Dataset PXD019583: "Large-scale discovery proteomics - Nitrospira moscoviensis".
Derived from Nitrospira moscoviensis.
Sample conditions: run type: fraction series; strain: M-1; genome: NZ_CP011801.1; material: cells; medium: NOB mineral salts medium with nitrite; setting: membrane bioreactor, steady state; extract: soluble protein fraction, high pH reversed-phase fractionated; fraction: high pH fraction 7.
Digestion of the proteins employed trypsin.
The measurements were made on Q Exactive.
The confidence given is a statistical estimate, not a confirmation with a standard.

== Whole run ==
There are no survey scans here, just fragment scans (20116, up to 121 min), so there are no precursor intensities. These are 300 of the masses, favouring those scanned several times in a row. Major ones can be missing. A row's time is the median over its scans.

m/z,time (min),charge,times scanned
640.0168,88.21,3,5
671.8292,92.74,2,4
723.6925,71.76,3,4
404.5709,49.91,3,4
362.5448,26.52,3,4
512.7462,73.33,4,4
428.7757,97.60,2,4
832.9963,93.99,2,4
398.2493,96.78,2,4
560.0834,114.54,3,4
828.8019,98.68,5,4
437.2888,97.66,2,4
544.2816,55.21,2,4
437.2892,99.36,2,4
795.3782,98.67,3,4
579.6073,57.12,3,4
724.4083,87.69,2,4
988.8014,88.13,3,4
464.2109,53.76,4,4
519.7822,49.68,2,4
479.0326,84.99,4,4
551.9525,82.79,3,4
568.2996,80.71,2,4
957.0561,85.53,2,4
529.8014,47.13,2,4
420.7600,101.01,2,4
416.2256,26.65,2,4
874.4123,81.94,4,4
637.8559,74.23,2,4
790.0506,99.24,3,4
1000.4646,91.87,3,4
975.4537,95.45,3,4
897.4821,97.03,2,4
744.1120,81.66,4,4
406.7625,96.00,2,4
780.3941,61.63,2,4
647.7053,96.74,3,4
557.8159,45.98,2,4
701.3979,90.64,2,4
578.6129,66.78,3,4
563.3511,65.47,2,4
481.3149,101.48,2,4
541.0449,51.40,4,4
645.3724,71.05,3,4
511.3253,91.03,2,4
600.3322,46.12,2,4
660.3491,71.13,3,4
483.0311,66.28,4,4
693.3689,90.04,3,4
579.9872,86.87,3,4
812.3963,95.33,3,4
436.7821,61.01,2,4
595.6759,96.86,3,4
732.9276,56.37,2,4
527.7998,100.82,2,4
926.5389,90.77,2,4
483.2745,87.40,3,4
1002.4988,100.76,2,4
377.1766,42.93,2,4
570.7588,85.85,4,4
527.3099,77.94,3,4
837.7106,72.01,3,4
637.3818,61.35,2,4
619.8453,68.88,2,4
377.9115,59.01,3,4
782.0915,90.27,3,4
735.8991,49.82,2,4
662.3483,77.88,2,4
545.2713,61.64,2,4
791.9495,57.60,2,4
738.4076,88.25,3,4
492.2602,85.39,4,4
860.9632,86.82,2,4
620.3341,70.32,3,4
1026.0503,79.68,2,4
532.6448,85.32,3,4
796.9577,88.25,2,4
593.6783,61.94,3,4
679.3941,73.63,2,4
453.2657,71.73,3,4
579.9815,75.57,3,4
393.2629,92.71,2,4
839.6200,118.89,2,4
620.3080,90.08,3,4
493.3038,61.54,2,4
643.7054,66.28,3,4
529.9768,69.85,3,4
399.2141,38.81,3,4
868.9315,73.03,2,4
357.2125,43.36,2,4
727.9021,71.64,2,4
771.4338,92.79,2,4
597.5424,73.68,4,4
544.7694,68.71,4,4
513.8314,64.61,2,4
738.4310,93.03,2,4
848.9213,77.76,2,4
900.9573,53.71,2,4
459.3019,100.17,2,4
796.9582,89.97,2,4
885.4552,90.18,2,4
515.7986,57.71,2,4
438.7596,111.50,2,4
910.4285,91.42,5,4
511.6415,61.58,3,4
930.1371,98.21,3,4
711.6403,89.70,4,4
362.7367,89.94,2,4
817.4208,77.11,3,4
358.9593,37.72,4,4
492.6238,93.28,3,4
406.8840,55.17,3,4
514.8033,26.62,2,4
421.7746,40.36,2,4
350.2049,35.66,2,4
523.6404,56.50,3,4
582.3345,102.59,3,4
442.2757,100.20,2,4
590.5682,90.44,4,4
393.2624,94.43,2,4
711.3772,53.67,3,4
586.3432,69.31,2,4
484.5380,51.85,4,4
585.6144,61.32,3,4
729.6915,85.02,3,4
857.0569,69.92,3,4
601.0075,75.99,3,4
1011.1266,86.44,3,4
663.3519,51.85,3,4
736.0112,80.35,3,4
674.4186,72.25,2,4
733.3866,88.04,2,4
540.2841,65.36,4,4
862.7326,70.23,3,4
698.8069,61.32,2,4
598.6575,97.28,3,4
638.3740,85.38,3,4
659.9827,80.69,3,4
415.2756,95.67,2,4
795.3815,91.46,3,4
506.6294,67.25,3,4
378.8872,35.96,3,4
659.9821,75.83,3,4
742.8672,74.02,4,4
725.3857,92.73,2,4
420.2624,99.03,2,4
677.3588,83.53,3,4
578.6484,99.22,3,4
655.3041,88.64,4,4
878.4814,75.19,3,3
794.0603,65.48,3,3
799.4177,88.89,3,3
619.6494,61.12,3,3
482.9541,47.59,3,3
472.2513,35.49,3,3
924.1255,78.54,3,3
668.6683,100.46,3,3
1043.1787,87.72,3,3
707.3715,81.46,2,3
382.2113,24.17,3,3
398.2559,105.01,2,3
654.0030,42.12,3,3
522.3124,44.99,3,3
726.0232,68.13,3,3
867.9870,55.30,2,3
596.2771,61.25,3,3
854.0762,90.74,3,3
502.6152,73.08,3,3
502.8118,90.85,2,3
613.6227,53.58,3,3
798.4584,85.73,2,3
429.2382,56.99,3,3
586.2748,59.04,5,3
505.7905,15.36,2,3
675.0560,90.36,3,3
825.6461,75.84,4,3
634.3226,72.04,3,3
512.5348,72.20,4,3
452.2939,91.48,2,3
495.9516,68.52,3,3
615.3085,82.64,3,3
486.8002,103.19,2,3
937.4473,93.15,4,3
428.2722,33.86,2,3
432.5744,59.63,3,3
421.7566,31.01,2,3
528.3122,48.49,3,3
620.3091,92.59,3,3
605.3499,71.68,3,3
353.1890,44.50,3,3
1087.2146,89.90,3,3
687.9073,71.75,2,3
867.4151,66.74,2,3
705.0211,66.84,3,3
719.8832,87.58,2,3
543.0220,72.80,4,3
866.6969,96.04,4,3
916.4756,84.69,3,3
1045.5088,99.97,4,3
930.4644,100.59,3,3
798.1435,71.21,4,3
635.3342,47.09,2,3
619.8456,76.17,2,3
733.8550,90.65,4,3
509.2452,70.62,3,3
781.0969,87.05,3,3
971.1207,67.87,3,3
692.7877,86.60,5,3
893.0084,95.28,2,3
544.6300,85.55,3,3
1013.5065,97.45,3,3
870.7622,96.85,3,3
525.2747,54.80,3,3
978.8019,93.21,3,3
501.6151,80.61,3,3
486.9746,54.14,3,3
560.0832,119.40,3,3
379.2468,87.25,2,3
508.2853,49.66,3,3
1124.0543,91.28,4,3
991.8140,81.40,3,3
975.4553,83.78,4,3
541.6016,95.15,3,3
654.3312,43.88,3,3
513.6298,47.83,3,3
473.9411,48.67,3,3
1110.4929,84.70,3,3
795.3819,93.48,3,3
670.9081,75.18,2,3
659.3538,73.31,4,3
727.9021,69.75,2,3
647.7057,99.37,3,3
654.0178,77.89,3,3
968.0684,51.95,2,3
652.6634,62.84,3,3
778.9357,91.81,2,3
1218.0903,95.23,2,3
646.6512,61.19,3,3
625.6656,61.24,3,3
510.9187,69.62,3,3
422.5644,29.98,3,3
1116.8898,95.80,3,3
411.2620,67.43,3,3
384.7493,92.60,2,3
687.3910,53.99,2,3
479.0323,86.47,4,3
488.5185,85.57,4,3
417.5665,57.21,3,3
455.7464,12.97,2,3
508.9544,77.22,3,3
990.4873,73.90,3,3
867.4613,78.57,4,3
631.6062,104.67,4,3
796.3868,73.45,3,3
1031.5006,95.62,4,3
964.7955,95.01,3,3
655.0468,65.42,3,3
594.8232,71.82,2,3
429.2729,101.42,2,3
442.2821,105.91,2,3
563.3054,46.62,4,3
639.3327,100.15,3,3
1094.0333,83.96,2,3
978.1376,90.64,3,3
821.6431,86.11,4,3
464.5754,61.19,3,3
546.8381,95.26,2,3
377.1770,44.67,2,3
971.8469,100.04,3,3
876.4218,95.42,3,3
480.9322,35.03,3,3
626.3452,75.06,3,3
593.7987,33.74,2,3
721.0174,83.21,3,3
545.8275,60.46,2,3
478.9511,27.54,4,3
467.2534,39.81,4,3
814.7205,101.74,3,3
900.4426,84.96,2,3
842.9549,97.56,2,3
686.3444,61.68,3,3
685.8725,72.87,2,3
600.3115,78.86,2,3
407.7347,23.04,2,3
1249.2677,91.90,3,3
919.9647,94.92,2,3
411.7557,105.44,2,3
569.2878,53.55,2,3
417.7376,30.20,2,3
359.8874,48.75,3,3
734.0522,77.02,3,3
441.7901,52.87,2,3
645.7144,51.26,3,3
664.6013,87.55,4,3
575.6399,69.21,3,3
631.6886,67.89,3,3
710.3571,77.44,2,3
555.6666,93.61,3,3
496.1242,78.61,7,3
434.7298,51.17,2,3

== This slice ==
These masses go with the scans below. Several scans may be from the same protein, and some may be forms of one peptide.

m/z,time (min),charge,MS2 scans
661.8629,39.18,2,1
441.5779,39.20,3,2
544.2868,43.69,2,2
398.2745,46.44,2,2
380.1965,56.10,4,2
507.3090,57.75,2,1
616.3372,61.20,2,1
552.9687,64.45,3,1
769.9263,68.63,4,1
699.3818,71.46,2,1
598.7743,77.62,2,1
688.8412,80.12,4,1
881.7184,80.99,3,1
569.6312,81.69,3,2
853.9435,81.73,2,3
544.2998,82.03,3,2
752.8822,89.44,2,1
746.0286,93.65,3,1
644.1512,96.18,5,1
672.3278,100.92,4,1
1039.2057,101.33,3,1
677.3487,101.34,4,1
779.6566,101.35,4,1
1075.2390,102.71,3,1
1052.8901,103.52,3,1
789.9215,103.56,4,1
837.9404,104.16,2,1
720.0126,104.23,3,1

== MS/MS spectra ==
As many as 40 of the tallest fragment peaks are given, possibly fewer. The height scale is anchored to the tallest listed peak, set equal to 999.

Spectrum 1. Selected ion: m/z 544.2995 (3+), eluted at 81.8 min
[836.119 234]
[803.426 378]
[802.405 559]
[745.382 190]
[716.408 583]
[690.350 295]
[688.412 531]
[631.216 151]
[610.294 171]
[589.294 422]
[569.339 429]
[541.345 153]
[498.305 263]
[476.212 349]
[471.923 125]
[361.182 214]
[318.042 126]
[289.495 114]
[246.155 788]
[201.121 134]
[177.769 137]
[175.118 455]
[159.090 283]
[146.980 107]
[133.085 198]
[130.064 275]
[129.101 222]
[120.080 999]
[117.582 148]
Peptide: RLVEAFLGGVLDDAR
Estimated confidence: almost certain, 99%
Source protein: Putative Outer membrane protein TolC (NITMOv2_2412, A0A0K2GDZ7)
Marked peaks: {"120.080": "immonium F", "175.118": "y1", "246.155": "y2", "361.182": "y3", "476.212": "y4", "498.305": "b4", "541.345": "a5", "569.339": "b5", "589.294": "y5", "688.412": "a6", "716.408": "b6", "745.382": "y7", "802.405": "y8"}

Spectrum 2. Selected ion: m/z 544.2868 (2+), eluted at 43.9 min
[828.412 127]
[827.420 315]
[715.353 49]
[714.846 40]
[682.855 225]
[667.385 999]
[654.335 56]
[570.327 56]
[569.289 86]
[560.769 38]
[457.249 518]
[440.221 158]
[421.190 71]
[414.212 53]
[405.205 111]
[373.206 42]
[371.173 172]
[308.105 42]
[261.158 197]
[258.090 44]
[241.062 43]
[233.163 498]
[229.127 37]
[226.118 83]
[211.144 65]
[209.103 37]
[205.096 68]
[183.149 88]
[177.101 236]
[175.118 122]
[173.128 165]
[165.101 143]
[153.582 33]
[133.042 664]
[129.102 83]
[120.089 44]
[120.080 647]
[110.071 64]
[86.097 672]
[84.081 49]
Peptide: IFC[Carbamidomethyl]PIPQGR
Estimated confidence: almost certain, 99%
Source protein: Putative N-acetyltransferase (NITMOv2_0525, A0A0K2G7M0)
Marked peaks: {"86.097": "immonium L/I", "120.080": "immonium F", "133.042": "immonium C(cam)", "175.118": "y1", "183.149": "PI-CO internal", "211.144": "PI internal", "226.118": "PQ internal", "229.127": "y4²⁺", "233.163": "a2", "258.090": "C[Carbamidomethyl]P internal", "261.158": "b2", "308.105": "FC[Carbamidomethyl] internal", "371.173": "C[Carbamidomethyl]PI internal", "414.212": "y7²⁺", "421.190": "b3", "440.221": "y4-NH3", "457.249": "y4", "570.327": "y5", "667.385": "y6", "827.420": "y7"}

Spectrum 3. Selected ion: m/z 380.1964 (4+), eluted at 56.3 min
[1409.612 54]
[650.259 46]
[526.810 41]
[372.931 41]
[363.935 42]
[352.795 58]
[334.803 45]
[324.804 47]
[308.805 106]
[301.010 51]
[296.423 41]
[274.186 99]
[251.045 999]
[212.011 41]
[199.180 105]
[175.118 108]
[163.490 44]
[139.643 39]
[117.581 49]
Peptide: unknown

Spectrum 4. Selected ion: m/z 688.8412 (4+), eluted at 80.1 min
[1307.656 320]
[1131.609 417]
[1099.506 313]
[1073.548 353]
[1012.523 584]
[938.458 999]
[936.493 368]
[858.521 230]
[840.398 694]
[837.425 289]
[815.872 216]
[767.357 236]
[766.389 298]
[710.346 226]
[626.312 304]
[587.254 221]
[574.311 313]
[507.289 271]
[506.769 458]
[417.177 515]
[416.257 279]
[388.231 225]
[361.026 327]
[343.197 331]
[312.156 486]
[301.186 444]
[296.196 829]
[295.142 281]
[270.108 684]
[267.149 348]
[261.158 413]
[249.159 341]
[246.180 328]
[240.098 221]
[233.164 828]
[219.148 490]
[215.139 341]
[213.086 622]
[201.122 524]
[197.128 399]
Peptide: VTLFFGPDPVDEQPHHVAC[Carbamidomethyl]VFNVK
Estimated confidence: highly likely, 90%
Source protein: Uncharacterized protein (NITMOv2_0187, A0A0K2G7N8)
Marked peaks: {"201.122": "b2", "246.180": "y2", "270.108": "GPD internal", "296.196": "b3-H2O", "312.156": "DPV internal", "343.197": "y3-NH3", "417.177": "FGPD internal", "507.289": "y4", "766.389": "y6", "837.425": "y7", "840.398": "b15²⁺", "936.493": "y8", "938.458": "y16²⁺", "1307.656": "y11"}

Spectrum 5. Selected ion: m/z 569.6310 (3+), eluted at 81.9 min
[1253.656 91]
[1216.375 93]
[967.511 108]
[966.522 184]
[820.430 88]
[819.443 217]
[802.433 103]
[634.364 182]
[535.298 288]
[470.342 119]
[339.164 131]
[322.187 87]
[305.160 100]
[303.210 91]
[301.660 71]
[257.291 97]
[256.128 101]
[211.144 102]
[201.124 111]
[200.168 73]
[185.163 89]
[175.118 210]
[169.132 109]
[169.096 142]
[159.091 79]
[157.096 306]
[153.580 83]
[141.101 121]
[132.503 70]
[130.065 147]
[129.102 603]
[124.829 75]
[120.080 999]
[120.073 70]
Peptide: GVEPASTVFGQVNVFR
Estimated confidence: almost certain, 99%
Source protein: Aspartyl/glutamyl-tRNA(Asn/Gln) amidotransferase subunit C (gatC, A0A0K2GFV1)
Marked peaks: {"120.080": "immonium F", "129.102": "a2", "141.101": "PA-CO internal", "157.096": "b2", "169.096": "PA internal", "175.118": "y1", "201.124": "TV internal", "256.128": "PAS internal", "305.160": "y2-NH3", "322.187": "y2", "535.298": "y4", "634.364": "y5", "819.443": "y7", "966.522": "y8", "1253.656": "y11"}

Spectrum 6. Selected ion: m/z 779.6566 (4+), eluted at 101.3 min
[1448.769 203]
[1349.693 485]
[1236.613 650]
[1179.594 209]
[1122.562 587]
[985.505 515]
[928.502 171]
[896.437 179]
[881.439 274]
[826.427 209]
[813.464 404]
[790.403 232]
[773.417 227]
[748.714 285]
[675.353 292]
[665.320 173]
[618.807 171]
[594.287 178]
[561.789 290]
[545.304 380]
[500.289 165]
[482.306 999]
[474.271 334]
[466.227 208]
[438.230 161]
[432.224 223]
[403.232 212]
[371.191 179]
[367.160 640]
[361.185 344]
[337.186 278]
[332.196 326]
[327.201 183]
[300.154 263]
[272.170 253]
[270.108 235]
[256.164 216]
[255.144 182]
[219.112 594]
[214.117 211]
Peptide: AFIAAALDVPGPDVQAMVLGGHGDTMVPLPR
Estimated confidence: almost certain, 99%
Source protein: Malate dehydrogenase (mdh, A0A0K2GHM5)
Marked peaks: {"214.117": "AAA internal", "219.112": "b2", "255.144": "y2-NH3", "256.164": "IAA internal", "270.108": "GPD internal", "272.170": "y2", "300.154": "ALD internal", "327.201": "IAAA internal", "332.196": "b3", "367.160": "PGPD internal", "371.191": "AALD internal", "403.232": "b4", "466.227": "PGPDV internal", "474.271": "b5", "482.306": "y4", "545.304": "b6", "561.789": "y10²⁺", "594.287": "PGPDVQ internal", "618.807": "y12²⁺", "675.353": "y13²⁺", "748.714": "y22³⁺", "773.417": "b8", "790.403": "y15²⁺", "813.464": "y7", "881.439": "y26³⁺", "928.502": "y8", "985.505": "y9", "1122.562": "y10", "1179.594": "y11", "1236.613": "y12", "1349.693": "y13", "1448.769": "y14"}

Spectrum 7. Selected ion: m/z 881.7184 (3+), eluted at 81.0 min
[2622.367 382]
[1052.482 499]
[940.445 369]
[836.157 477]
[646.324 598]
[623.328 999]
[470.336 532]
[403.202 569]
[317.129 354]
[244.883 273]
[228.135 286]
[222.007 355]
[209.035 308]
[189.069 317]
Peptide: GMQWVVAMQGSDGGWGAYDKDNNR at M+1
Estimated confidence: about even, 60%
Other possibilities: something else - about even, 40%
Source protein: Squalene--hopene cyclase (shc, A0A0K2G895), if the peptide is right
Marked peaks: {"189.069": "b2", "317.129": "b3", "403.202": "y3", "646.324": "y5", "1052.482": "y9"}

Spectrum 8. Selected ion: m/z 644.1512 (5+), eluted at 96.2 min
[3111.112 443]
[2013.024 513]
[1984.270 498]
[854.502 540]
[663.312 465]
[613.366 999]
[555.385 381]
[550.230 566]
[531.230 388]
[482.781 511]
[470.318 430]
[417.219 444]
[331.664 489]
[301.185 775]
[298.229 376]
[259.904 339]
Peptide: QDVSHLVALLERPGEKDYALQQLAQLGPK
Estimated confidence: about even, 60%
Other possibilities: something else - about even, 40%
Source protein: HEAT repeat domain-containing protein (NITMOv2_1090, A0A0K2G975), if the peptide is right
Marked peaks: {"301.185": "y3", "331.664": "b6-H2O²⁺", "417.219": "b8-NH3²⁺", "550.230": "b5-NH3", "613.366": "y6", "663.312": "b6-NH3", "854.502": "y8"}

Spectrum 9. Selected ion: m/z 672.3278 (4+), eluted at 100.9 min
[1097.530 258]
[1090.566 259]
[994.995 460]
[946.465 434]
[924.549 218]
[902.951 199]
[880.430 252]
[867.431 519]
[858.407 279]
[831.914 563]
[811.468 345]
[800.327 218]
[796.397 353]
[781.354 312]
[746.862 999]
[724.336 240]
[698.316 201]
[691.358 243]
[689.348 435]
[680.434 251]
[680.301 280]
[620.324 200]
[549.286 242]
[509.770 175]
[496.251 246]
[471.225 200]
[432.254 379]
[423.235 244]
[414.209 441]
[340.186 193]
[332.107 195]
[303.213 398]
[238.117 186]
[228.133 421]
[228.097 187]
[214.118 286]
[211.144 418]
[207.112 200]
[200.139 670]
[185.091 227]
Peptide: TGSAFYAPSAAAVDMVEAIMRDEKR
Estimated confidence: highly likely, 90%
Source protein: Malate dehydrogenase (mdh, A0A0K2GHM5)
Marked peaks: {"185.091": "PS internal", "214.118": "AAA internal", "228.097": "b3-H2O", "303.213": "y2", "340.186": "y8³⁺", "432.254": "y3", "509.770": "y8²⁺", "680.301": "b7-H2O", "689.348": "y11²⁺", "698.316": "b7", "746.862": "y12²⁺", "796.397": "y13²⁺", "831.914": "y14²⁺", "867.431": "y15²⁺", "902.951": "y16²⁺", "946.465": "y17²⁺", "994.995": "y18²⁺"}

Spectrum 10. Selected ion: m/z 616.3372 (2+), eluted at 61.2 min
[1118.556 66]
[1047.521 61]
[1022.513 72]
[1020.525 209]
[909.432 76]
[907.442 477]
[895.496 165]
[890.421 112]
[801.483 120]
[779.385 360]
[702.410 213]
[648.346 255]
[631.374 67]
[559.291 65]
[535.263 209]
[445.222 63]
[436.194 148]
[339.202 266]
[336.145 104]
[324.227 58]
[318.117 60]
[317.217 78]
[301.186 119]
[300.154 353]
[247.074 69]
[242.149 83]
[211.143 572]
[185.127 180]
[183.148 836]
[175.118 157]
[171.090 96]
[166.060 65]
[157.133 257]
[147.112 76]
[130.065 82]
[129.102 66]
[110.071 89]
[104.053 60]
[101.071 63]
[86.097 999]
Peptide: LADMVASNLGLK
Estimated confidence: almost certain, 98%
Source protein: Lon protease (lon, A0A0K2GGH6)
Marked peaks: {"86.097": "immonium L/I", "104.053": "immonium M", "129.102": "y1-H2O", "147.112": "y1", "157.133": "a2", "185.127": "b2", "300.154": "b3", "317.217": "y3", "631.374": "y6", "702.410": "y7", "801.483": "y8"}
Likely also present: LPIQMIVTC[Carbamidomethyl]R/2 at m/z 615.84, with y1 175.118, b2 211.143, b3 324.227, y3 436.194, y4 535.263, y5 648.346, y6 779.385, y7 907.442, y8 1020.525

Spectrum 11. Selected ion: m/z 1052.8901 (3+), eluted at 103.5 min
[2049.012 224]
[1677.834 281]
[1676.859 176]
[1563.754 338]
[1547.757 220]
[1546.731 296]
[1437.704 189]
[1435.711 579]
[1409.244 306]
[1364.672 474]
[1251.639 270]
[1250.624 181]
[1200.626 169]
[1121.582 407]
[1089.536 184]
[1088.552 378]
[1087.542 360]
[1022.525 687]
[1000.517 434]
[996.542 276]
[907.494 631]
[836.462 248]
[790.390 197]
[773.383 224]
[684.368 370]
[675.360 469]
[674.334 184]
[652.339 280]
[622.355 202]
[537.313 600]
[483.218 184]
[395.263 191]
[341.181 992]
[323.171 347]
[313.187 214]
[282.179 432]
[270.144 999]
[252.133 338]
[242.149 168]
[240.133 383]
Peptide: TPAAPLALFNLGNSLLQANEVDAAIDAYKR
Estimated confidence: almost certain, 99%
Source protein: Uncharacterized protein (NITMOv2_3779, A0A0K2GGT6)
Marked peaks: {"240.133": "PAA internal", "242.149": "a3", "252.133": "b3-H2O", "270.144": "b3", "282.179": "APL internal", "313.187": "a4", "323.171": "b4-H2O", "341.181": "b4", "395.263": "PLAL internal", "537.313": "y4", "622.355": "b7", "652.339": "y5", "674.334": "y12-NH3²⁺", "773.383": "y14-H2O²⁺", "836.462": "y7", "907.494": "y8", "996.542": "b10", "1022.525": "y9", "1121.582": "y10", "1250.624": "y11", "1364.672": "y12", "1435.711": "y13", "1546.731": "y14-NH3", "1563.754": "y14", "1676.859": "y15"}

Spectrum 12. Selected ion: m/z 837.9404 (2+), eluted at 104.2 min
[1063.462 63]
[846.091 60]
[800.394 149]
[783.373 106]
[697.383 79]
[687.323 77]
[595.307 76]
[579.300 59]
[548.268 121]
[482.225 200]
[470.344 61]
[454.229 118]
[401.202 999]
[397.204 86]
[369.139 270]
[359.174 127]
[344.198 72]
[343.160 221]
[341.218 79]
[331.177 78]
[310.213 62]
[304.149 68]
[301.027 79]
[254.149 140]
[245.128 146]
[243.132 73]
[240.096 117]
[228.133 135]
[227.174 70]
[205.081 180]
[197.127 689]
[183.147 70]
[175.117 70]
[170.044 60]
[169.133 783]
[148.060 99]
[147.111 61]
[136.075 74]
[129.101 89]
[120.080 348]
Peptide: LNDVMGGIIITFPVGE
Estimated confidence: almost certain, 99%
Source protein: Tll0287-like domain-containing protein (NITMOv2_1038, A0A0K2G9E0)
Marked peaks: {"120.080": "immonium F", "148.060": "y1", "205.081": "y2", "228.133": "b2", "254.149": "PVG internal", "304.149": "y3", "341.218": "GGII internal", "343.160": "b3", "344.198": "FPV internal", "359.174": "MGGI internal", "401.202": "y4", "548.268": "y5", "783.373": "b8-NH3", "800.394": "b8"}

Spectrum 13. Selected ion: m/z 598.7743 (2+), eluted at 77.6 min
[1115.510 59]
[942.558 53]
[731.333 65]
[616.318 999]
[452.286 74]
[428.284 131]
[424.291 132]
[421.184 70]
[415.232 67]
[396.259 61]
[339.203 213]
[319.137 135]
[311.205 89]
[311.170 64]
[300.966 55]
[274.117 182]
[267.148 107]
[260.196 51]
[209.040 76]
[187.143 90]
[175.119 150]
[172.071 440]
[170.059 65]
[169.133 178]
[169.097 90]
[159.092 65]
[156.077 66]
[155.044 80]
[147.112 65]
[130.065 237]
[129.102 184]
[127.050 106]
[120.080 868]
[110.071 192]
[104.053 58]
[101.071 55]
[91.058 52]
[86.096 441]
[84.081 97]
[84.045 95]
Peptide: none found

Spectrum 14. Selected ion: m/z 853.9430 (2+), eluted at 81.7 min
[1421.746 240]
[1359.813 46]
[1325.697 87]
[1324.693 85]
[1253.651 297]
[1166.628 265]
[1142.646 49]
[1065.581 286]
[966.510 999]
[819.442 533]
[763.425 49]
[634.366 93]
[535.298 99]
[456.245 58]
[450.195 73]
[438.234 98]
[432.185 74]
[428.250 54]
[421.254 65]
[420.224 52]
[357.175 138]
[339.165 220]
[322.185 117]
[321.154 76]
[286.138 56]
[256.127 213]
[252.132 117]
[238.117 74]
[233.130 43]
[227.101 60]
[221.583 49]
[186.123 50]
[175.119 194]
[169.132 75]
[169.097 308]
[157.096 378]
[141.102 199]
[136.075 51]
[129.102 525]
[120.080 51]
The same neutral mass as scan 5, at another charge and at about the same time. Recurring here: that scan's b2, y1, y2, y4, y5, y7, y8 and y11.
Peptide: GVEPASTVFGQVNVFR
Estimated confidence: almost certain, 99%
Source protein: Aspartyl/glutamyl-tRNA(Asn/Gln) amidotransferase subunit C (gatC, A0A0K2GFV1)
Marked peaks: {"120.080": "immonium F", "129.102": "a2", "141.102": "PA-CO internal", "157.096": "b2", "169.097": "PA internal", "175.119": "y1", "227.101": "EP internal", "238.117": "PAS-H2O internal", "256.127": "PAS internal", "286.138": "b3", "322.185": "y2", "357.175": "PAST internal", "421.254": "y3", "456.245": "PASTV internal", "535.298": "y4", "634.366": "y5", "819.442": "y7", "966.510": "y8", "1065.581": "y9", "1166.628": "y10", "1253.651": "y11", "1324.693": "y12", "1325.697": "y12 13C", "1421.746": "y13"}

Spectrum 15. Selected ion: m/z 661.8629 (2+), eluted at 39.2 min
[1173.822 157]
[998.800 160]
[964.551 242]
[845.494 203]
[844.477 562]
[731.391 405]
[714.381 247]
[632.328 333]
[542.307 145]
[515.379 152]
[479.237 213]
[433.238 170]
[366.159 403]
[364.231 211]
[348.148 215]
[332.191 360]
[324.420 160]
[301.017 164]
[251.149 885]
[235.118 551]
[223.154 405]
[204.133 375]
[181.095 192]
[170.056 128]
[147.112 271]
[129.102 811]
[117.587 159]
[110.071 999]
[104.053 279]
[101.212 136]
Peptide: MPHLLVAGATGAGK
Estimated confidence: almost certain, 99%
Source protein: DNA translocase FtsK 2 (ftsK, A0A0K2G7I9)
Marked peaks: {"104.053": "immonium M", "110.071": "immonium H", "129.102": "y1-H2O", "147.112": "y1", "204.133": "y2", "223.154": "HL-CO internal", "235.118": "PH internal", "251.149": "HL internal", "332.191": "y4", "348.148": "b3-H2O", "364.231": "HLL internal", "366.159": "b3", "433.238": "y5", "479.237": "b4", "632.328": "y8", "714.381": "y9-NH3", "731.391": "y9", "844.477": "y10"}

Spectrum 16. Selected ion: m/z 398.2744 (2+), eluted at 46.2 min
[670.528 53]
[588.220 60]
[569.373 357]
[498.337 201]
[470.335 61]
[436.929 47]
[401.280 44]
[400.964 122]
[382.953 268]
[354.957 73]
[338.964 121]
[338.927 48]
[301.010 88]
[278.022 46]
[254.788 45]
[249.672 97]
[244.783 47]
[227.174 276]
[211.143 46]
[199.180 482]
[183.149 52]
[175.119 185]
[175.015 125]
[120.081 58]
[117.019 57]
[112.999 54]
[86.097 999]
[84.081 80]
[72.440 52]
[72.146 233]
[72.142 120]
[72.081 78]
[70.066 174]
Peptide: LLAPLIR
Estimated confidence: highly likely, 85%
Other possibilities: something else - less likely, 15%
Source protein: Antitoxin (NITMOv2_1541, A0A0K2GAH6)
Marked peaks: {"70.066": "immonium P", "86.097": "immonium L/I", "175.119": "y1", "183.149": "PL-CO internal", "199.180": "a2", "211.143": "PL internal", "227.174": "b2", "249.672": "y4²⁺", "401.280": "y3", "498.337": "y4", "569.373": "y5"}

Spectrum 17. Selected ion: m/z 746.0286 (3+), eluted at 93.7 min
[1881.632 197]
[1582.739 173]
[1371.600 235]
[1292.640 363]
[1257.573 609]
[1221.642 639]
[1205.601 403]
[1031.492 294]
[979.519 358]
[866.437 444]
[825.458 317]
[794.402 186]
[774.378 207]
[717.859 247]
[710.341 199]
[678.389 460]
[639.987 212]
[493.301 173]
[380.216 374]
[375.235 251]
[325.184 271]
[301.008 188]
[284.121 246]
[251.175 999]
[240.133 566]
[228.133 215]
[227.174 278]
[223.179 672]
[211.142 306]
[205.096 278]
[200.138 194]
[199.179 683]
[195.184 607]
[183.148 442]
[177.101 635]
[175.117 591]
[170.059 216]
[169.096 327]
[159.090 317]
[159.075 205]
Peptide: unidentified

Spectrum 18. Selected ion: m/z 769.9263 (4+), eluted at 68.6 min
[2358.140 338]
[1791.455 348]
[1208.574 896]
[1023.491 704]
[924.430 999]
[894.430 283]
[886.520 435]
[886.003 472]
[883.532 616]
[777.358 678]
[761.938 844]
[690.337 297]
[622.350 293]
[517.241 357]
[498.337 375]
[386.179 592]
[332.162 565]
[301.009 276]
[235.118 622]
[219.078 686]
Peptide: LAVPHSSGISLDQPPKSEVLHSNALPLIR at M+1
Estimated confidence: about even, 60%
Other possibilities: something else - about even, 40%
Source protein: DUF4365 domain-containing protein (NITMOv2_3731, A0A0K2GHL4), if the peptide is right
Marked peaks: {"498.337": "y4", "883.532": "y8", "886.003": "y16²⁺"}

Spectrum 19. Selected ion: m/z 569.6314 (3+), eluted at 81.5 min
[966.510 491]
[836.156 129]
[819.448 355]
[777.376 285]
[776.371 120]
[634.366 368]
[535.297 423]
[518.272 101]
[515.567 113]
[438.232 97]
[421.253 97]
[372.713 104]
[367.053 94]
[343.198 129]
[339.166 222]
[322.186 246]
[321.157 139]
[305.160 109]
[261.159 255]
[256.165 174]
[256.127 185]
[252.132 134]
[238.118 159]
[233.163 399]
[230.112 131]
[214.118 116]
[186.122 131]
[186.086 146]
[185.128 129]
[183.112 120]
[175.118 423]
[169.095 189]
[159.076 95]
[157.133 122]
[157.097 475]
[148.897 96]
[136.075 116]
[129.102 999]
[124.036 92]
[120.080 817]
Same neutral mass as scan 14, at another charge and at about the same time. Shared peaks include that scan's b2, y1, y2, y3, y4, y5, y7 and y8.
Peptide: GVEPASTVFGQVNVFR
Estimated confidence: almost certain, 99%
Source protein: Aspartyl/glutamyl-tRNA(Asn/Gln) amidotransferase subunit C (gatC, A0A0K2GFV1)
Marked peaks: {"120.080": "immonium F", "129.102": "a2", "157.097": "b2", "159.076": "AS internal", "169.095": "PA internal", "175.118": "y1", "186.086": "GQ internal", "186.122": "VN-CO internal", "214.118": "VN internal", "238.118": "PAS-H2O internal", "256.127": "PAS internal", "305.160": "y2-NH3", "322.186": "y2", "421.253": "y3", "518.272": "y4-NH3", "535.297": "y4", "634.366": "y5", "819.448": "y7", "966.510": "y8"}

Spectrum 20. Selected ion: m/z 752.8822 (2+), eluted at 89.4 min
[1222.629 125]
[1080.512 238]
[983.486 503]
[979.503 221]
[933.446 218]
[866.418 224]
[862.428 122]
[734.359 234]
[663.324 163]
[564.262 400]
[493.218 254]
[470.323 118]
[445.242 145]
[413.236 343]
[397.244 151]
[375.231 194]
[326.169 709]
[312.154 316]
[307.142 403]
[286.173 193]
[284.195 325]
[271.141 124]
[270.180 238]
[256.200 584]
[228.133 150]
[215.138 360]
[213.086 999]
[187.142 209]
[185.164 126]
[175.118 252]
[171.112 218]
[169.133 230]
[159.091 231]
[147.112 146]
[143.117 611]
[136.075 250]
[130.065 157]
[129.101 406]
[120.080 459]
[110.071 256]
Peptide: VPDLFAQAVAWC[Carbamidomethyl]K
Estimated confidence: almost certain, 99%
Source protein: Uncharacterized protein (NITMOv2_0187, A0A0K2G7N8)
Marked peaks: {"120.080": "immonium F", "129.101": "y1-H2O", "147.112": "y1", "159.091": "immonium W", "169.133": "a2", "271.141": "AQA internal", "307.142": "y2", "312.154": "b3", "326.169": "PDL internal", "493.218": "y3", "564.262": "y4", "663.324": "y5", "734.359": "y6", "862.428": "y7", "933.446": "y8", "1080.512": "y9"}

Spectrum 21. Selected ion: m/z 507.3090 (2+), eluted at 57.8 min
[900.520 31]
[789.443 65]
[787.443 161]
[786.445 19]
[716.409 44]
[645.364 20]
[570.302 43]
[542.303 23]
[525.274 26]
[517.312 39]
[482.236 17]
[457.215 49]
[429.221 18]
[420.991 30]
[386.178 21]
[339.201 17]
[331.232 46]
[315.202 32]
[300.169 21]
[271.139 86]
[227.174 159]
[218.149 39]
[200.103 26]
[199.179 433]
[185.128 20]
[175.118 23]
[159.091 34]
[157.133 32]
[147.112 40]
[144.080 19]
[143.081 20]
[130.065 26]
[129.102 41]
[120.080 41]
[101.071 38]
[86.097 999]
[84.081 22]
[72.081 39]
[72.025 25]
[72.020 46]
Peptide: ILAAQWLAK
Estimated confidence: almost certain, 99%
Source protein: HEAT repeat domain-containing protein (NITMOv2_1090, A0A0K2G975)
Marked peaks: {"84.081": "immonium K-NH3", "86.097": "immonium L/I", "101.071": "immonium Q", "129.102": "y1-H2O", "143.081": "AA internal", "147.112": "y1", "157.133": "LA-CO internal", "159.091": "immonium W", "185.128": "LA internal", "199.179": "a2", "200.103": "AQ internal", "218.149": "y2", "227.174": "b2", "271.139": "AAQ internal", "300.169": "WL internal", "331.232": "y3", "386.178": "AQW internal", "457.215": "AAQW internal", "517.312": "y4", "645.364": "y5", "716.409": "y6", "787.443": "y7", "900.520": "y8"}

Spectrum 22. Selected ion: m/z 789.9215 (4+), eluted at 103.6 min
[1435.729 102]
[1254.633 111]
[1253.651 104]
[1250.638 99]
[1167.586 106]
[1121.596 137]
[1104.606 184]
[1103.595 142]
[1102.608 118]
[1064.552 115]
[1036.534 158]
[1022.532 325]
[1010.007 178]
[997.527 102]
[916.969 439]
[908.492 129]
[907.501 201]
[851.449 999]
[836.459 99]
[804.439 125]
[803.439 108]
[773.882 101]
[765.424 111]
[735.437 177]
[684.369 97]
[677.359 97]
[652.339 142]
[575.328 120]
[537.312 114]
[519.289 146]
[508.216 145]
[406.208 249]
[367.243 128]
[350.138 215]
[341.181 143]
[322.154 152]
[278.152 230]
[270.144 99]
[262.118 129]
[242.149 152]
The same neutral mass as scan 11, in a different charge state and at about the same time. The peaks in common include that scan's y4, y5, y7, y8, y9, y10, y11 and y13.
Peptide: TPAAPLALFNLGNSLLQANEVDAAIDAYKR
Estimated confidence: highly likely, 90%
Source protein: Uncharacterized protein (NITMOv2_3779, A0A0K2GGT6)
Marked peaks: {"242.149": "a3", "270.144": "b3", "341.181": "b4", "537.312": "y4", "652.339": "y5", "735.437": "b8", "765.424": "y6", "773.882": "y14-NH3²⁺", "836.459": "y7", "907.501": "y8", "1022.532": "y9", "1103.595": "y10-H2O", "1104.606": "y10-H2O 13C", "1121.596": "y10", "1250.638": "y11", "1435.729": "y13"}

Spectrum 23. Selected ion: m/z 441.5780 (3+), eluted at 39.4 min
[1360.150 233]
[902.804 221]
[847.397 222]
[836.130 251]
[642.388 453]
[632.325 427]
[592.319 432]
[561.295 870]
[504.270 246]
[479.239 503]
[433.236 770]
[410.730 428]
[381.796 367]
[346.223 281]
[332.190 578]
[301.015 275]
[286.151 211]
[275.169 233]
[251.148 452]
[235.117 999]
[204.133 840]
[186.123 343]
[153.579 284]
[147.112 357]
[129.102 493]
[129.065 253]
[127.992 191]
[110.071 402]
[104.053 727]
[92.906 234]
Same neutral mass as scan 15, at another charge and at about the same time. The peaks in common include scan 15's b4, y1, y2, y4, y5 and y8.
Peptide: MPHLLVAGATGAGK
Estimated confidence: almost certain, 99%
Source protein: DNA translocase FtsK 2 (ftsK, A0A0K2G7I9)
Marked peaks: {"104.053": "immonium M", "110.071": "immonium H", "129.065": "AG internal", "129.102": "y1-H2O", "147.112": "y1", "186.123": "y2-H2O", "204.133": "y2", "235.117": "PH internal", "251.148": "HL internal", "275.169": "y3", "332.190": "y4", "433.236": "y5", "479.239": "b4", "504.270": "y6", "561.295": "y7", "592.319": "b5", "632.325": "y8"}

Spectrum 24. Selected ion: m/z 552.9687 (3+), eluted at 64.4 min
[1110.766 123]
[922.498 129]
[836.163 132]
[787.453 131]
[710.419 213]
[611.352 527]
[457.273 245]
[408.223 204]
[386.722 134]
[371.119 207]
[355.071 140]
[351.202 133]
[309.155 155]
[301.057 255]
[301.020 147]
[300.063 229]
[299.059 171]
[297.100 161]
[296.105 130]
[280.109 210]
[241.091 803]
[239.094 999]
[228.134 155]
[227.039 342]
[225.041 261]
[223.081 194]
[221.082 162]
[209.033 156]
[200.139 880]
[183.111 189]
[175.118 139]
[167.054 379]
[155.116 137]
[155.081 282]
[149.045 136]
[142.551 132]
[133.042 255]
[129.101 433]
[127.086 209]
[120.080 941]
Peptide: MKGPILC[Carbamidomethyl]FVGPPGVGK
Estimated confidence: about even, 60%
Other possibilities: something else - about even, 40%
Source protein: Lon protease (lon, A0A0K2GGH6), if the peptide is right
Marked peaks: {"120.080": "immonium F", "129.101": "y1-H2O", "133.042": "immonium C(cam)", "457.273": "y5", "611.352": "y7", "710.419": "y8"}

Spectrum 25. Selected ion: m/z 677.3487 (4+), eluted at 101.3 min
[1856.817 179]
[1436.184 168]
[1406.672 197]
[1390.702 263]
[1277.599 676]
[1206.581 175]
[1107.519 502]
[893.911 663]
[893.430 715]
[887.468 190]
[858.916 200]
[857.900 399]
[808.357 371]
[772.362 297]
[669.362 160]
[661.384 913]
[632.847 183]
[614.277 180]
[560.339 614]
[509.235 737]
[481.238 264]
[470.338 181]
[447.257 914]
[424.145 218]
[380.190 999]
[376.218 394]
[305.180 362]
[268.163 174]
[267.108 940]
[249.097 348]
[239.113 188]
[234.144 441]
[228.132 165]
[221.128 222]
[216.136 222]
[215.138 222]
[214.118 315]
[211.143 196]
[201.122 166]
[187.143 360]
Peptide: IEHEPFYAEVRDEVALFTIAAASK
Estimated confidence: highly likely, 90%
Source protein: Protein CbbQ (cbbQ, A0A0K2GIM7)
Marked peaks: {"214.118": "AAA internal", "215.138": "a2", "216.136": "y2-H2O", "234.144": "y2", "239.113": "EH-CO internal", "249.097": "EH-H2O internal", "267.108": "EH internal", "305.180": "y3", "376.218": "y4", "380.190": "b3", "447.257": "y5", "481.238": "a4", "509.235": "b4", "560.339": "y6", "661.384": "y7", "808.357": "b13²⁺", "857.900": "b14²⁺", "887.468": "y17-NH3²⁺", "893.430": "b15²⁺"}

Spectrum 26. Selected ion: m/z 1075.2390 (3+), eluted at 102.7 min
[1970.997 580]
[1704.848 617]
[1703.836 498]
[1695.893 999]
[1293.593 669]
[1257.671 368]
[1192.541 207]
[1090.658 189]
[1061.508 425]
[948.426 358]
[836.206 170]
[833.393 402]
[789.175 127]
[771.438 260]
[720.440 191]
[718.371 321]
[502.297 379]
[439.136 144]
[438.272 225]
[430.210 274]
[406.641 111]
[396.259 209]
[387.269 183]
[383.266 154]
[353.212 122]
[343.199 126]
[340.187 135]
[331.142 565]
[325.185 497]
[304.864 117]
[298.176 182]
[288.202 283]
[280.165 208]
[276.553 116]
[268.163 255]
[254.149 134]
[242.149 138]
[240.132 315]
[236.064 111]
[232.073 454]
Peptide: AC[Carbamidomethyl]VVLGSLGPVAKPAVPSLITMLDDTDDLVR at M+1
Estimated confidence: highly likely, 90%
Source protein: HEAT repeat domain-containing protein (NITMOv2_1090, A0A0K2G975)
Marked peaks: {"232.073": "b2", "254.149": "GPV internal", "268.163": "LGP internal", "280.165": "PSL-H2O internal", "298.176": "PSL internal", "325.185": "GPVA internal", "331.142": "b3", "387.269": "y3", "396.259": "PVAK internal", "430.210": "b4", "502.297": "y4", "718.371": "y6", "833.393": "y7", "948.426": "y8", "1061.508": "y9", "1192.541": "y10", "1293.593": "y11", "1703.836": "y15", "1704.848": "y15 13C", "1970.997": "y18"}

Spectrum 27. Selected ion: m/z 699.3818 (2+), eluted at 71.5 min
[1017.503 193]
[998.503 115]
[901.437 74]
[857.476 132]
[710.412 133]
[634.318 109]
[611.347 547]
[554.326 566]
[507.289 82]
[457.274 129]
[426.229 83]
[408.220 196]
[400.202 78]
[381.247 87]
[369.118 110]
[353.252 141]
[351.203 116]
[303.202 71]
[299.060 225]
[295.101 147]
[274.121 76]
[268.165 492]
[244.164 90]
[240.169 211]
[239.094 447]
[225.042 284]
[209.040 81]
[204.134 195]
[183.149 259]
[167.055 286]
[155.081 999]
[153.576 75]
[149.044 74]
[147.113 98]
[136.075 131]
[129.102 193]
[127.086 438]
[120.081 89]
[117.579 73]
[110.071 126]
Peptide: GPILC[Carbamidomethyl]FVGPPGVGK
Estimated confidence: almost certain, 99%
Source protein: Lon protease (lon, A0A0K2GGH6)
Marked peaks: {"120.081": "immonium F", "127.086": "a2", "129.102": "y1-H2O", "147.113": "y1", "155.081": "b2", "204.134": "y2", "240.169": "a3", "268.165": "b3", "274.121": "LC[Carbamidomethyl] internal", "303.202": "y3", "351.203": "VGPP internal", "353.252": "a4", "381.247": "b4", "408.220": "PPGVG internal", "457.274": "y5", "554.326": "y6", "611.347": "y7", "710.412": "y8", "857.476": "y9", "1017.503": "y10"}

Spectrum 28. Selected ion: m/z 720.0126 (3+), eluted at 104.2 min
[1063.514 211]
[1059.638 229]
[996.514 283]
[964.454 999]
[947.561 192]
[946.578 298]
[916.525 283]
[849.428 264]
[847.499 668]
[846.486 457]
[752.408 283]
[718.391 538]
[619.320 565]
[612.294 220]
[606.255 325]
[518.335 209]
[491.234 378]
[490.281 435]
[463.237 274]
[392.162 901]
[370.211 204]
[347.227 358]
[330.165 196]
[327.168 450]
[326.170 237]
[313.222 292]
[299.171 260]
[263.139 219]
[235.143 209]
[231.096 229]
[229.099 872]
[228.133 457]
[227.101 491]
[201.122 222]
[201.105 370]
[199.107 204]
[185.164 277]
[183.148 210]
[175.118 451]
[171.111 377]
Peptide: TGSAFYAPSAAAVDMVEAIMR
Estimated confidence: highly likely, 90%
Source protein: Malate dehydrogenase (mdh, A0A0K2GHM5)
Marked peaks: {"175.118": "y1", "490.281": "y4", "619.320": "y5", "718.391": "y6", "849.428": "y7", "964.454": "y8", "1063.514": "y9"}

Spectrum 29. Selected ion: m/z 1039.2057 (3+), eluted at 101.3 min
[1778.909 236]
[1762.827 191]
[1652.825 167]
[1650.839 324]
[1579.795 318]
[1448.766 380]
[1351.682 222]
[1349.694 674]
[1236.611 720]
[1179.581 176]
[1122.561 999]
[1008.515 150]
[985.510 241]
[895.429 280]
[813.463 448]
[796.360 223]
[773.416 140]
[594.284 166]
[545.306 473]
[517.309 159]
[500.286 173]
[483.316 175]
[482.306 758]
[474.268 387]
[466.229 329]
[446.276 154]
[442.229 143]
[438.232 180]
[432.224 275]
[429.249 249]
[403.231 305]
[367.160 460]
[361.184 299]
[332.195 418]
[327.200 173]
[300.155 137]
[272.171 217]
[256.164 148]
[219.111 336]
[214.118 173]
The same neutral mass as scan 6, at another charge and at about the same time. The peaks in common include scan 6's y4, y7, y9, y10, y11, y12, y13 and y14.
Peptide: AFIAAALDVPGPDVQAMVLGGHGDTMVPLPR
Estimated confidence: almost certain, 99%
Source protein: Malate dehydrogenase (mdh, A0A0K2GHM5)
Marked peaks: {"214.118": "AAA internal", "219.111": "b2", "256.164": "IAA internal", "272.171": "y2", "300.155": "ALD internal", "327.200": "IAAA internal", "332.195": "b3", "367.160": "PGPD internal", "403.231": "b4", "446.276": "a5", "466.229": "PGPDV internal", "474.268": "b5", "482.306": "y4", "517.309": "a6", "545.306": "b6", "594.284": "PGPDVQ internal", "773.416": "b8", "813.463": "y7", "985.510": "y9", "1122.561": "y10", "1179.581": "y11", "1236.611": "y12", "1349.694": "y13", "1448.766": "y14", "1579.795": "y15", "1650.839": "y16", "1778.909": "y17"}

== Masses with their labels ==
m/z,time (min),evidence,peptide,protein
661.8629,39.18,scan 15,MPHLLVAGATGAGK,ftsK
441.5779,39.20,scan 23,MPHLLVAGATGAGK,ftsK
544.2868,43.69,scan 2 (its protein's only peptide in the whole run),IFC[Carbamidomethyl]PIPQGR,Putative N-acetyltransferase (A0A0K2G7M0) (rests on one peptide)
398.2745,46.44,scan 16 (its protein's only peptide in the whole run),LLAPLIR,Antitoxin (A0A0K2GAH6) (rests on one peptide)
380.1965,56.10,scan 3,unknown,-
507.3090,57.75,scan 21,ILAAQWLAK,HEAT repeat domain-containing protein (A0A0K2G975)
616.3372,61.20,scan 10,LADMVASNLGLK,lon
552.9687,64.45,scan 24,MKGPILC[Carbamidomethyl]FVGPPGVGK (uncertain),"lon, if the peptide is right"
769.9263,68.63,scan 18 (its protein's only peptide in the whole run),LAVPHSSGISLDQPPKSEVLHSNALPLIR at M+1 (uncertain),"DUF4365 domain-containing protein (A0A0K2GHL4), if the peptide is right (rests on one peptide)"
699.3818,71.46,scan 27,GPILC[Carbamidomethyl]FVGPPGVGK,lon
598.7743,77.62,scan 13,unknown,-
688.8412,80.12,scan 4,VTLFFGPDPVDEQPHHVAC[Carbamidomethyl]VFNVK,Uncharacterized protein (A0A0K2G7N8)
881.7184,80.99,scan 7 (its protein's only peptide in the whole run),GMQWVVAMQGSDGGWGAYDKDNNR at M+1 (uncertain),"shc, if the peptide is right (rests on one peptide)"
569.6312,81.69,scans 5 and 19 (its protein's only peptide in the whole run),GVEPASTVFGQVNVFR,gatC (rests on one peptide)
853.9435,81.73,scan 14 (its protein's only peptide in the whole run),GVEPASTVFGQVNVFR,gatC (rests on one peptide)
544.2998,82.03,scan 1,RLVEAFLGGVLDDAR,Putative Outer membrane protein TolC (A0A0K2GDZ7)
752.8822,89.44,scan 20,VPDLFAQAVAWC[Carbamidomethyl]K,Uncharacterized protein (A0A0K2G7N8)
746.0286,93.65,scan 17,unknown,-
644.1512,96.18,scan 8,QDVSHLVALLERPGEKDYALQQLAQLGPK (uncertain),"HEAT repeat domain-containing protein (A0A0K2G975), if the peptide is right"
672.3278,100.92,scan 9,TGSAFYAPSAAAVDMVEAIMRDEKR,mdh
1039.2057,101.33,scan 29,AFIAAALDVPGPDVQAMVLGGHGDTMVPLPR,mdh
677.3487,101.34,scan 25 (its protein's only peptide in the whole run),IEHEPFYAEVRDEVALFTIAAASK,cbbQ (rests on one peptide)
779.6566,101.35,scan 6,AFIAAALDVPGPDVQAMVLGGHGDTMVPLPR,mdh
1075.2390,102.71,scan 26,AC[Carbamidomethyl]VVLGSLGPVAKPAVPSLITMLDDTDDLVR at M+1,HEAT repeat domain-containing protein (A0A0K2G975)
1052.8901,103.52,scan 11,TPAAPLALFNLGNSLLQANEVDAAIDAYKR,Uncharacterized protein (A0A0K2GGT6)
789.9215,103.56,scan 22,TPAAPLALFNLGNSLLQANEVDAAIDAYKR,Uncharacterized protein (A0A0K2GGT6)
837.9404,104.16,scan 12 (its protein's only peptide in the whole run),LNDVMGGIIITFPVGE,Tll0287-like domain-containing protein (A0A0K2G9E0) (rests on one peptide)
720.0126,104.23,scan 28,TGSAFYAPSAAAVDMVEAIMR,mdh

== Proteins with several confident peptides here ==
- Scans 4 and 20: 2 peptides of Uncharacterized protein (NITMOv2_0187, A0A0K2G7N8). These scans cover residues 23-46 and 97-109 of its 165 residues.
- Scans 6, 9, 28 and 29: 3 peptides of Malate dehydrogenase (mdh, A0A0K2GHM5). These scans cover residues 155-185 and 223-247 of its 312 residues.
- Scans 10 and 27: 2 peptides of Lon protease (lon, A0A0K2GGH6). These scans cover residues 177-188 and 361-374 of its 835 residues. Scan 24 may belong here too.
- Scans 21 and 26: 2 peptides of HEAT repeat domain-containing protein (NITMOv2_1090, A0A0K2G975). These scans cover residues 49-57 and 119-149 of its 340 residues. Scan 8 may belong here too.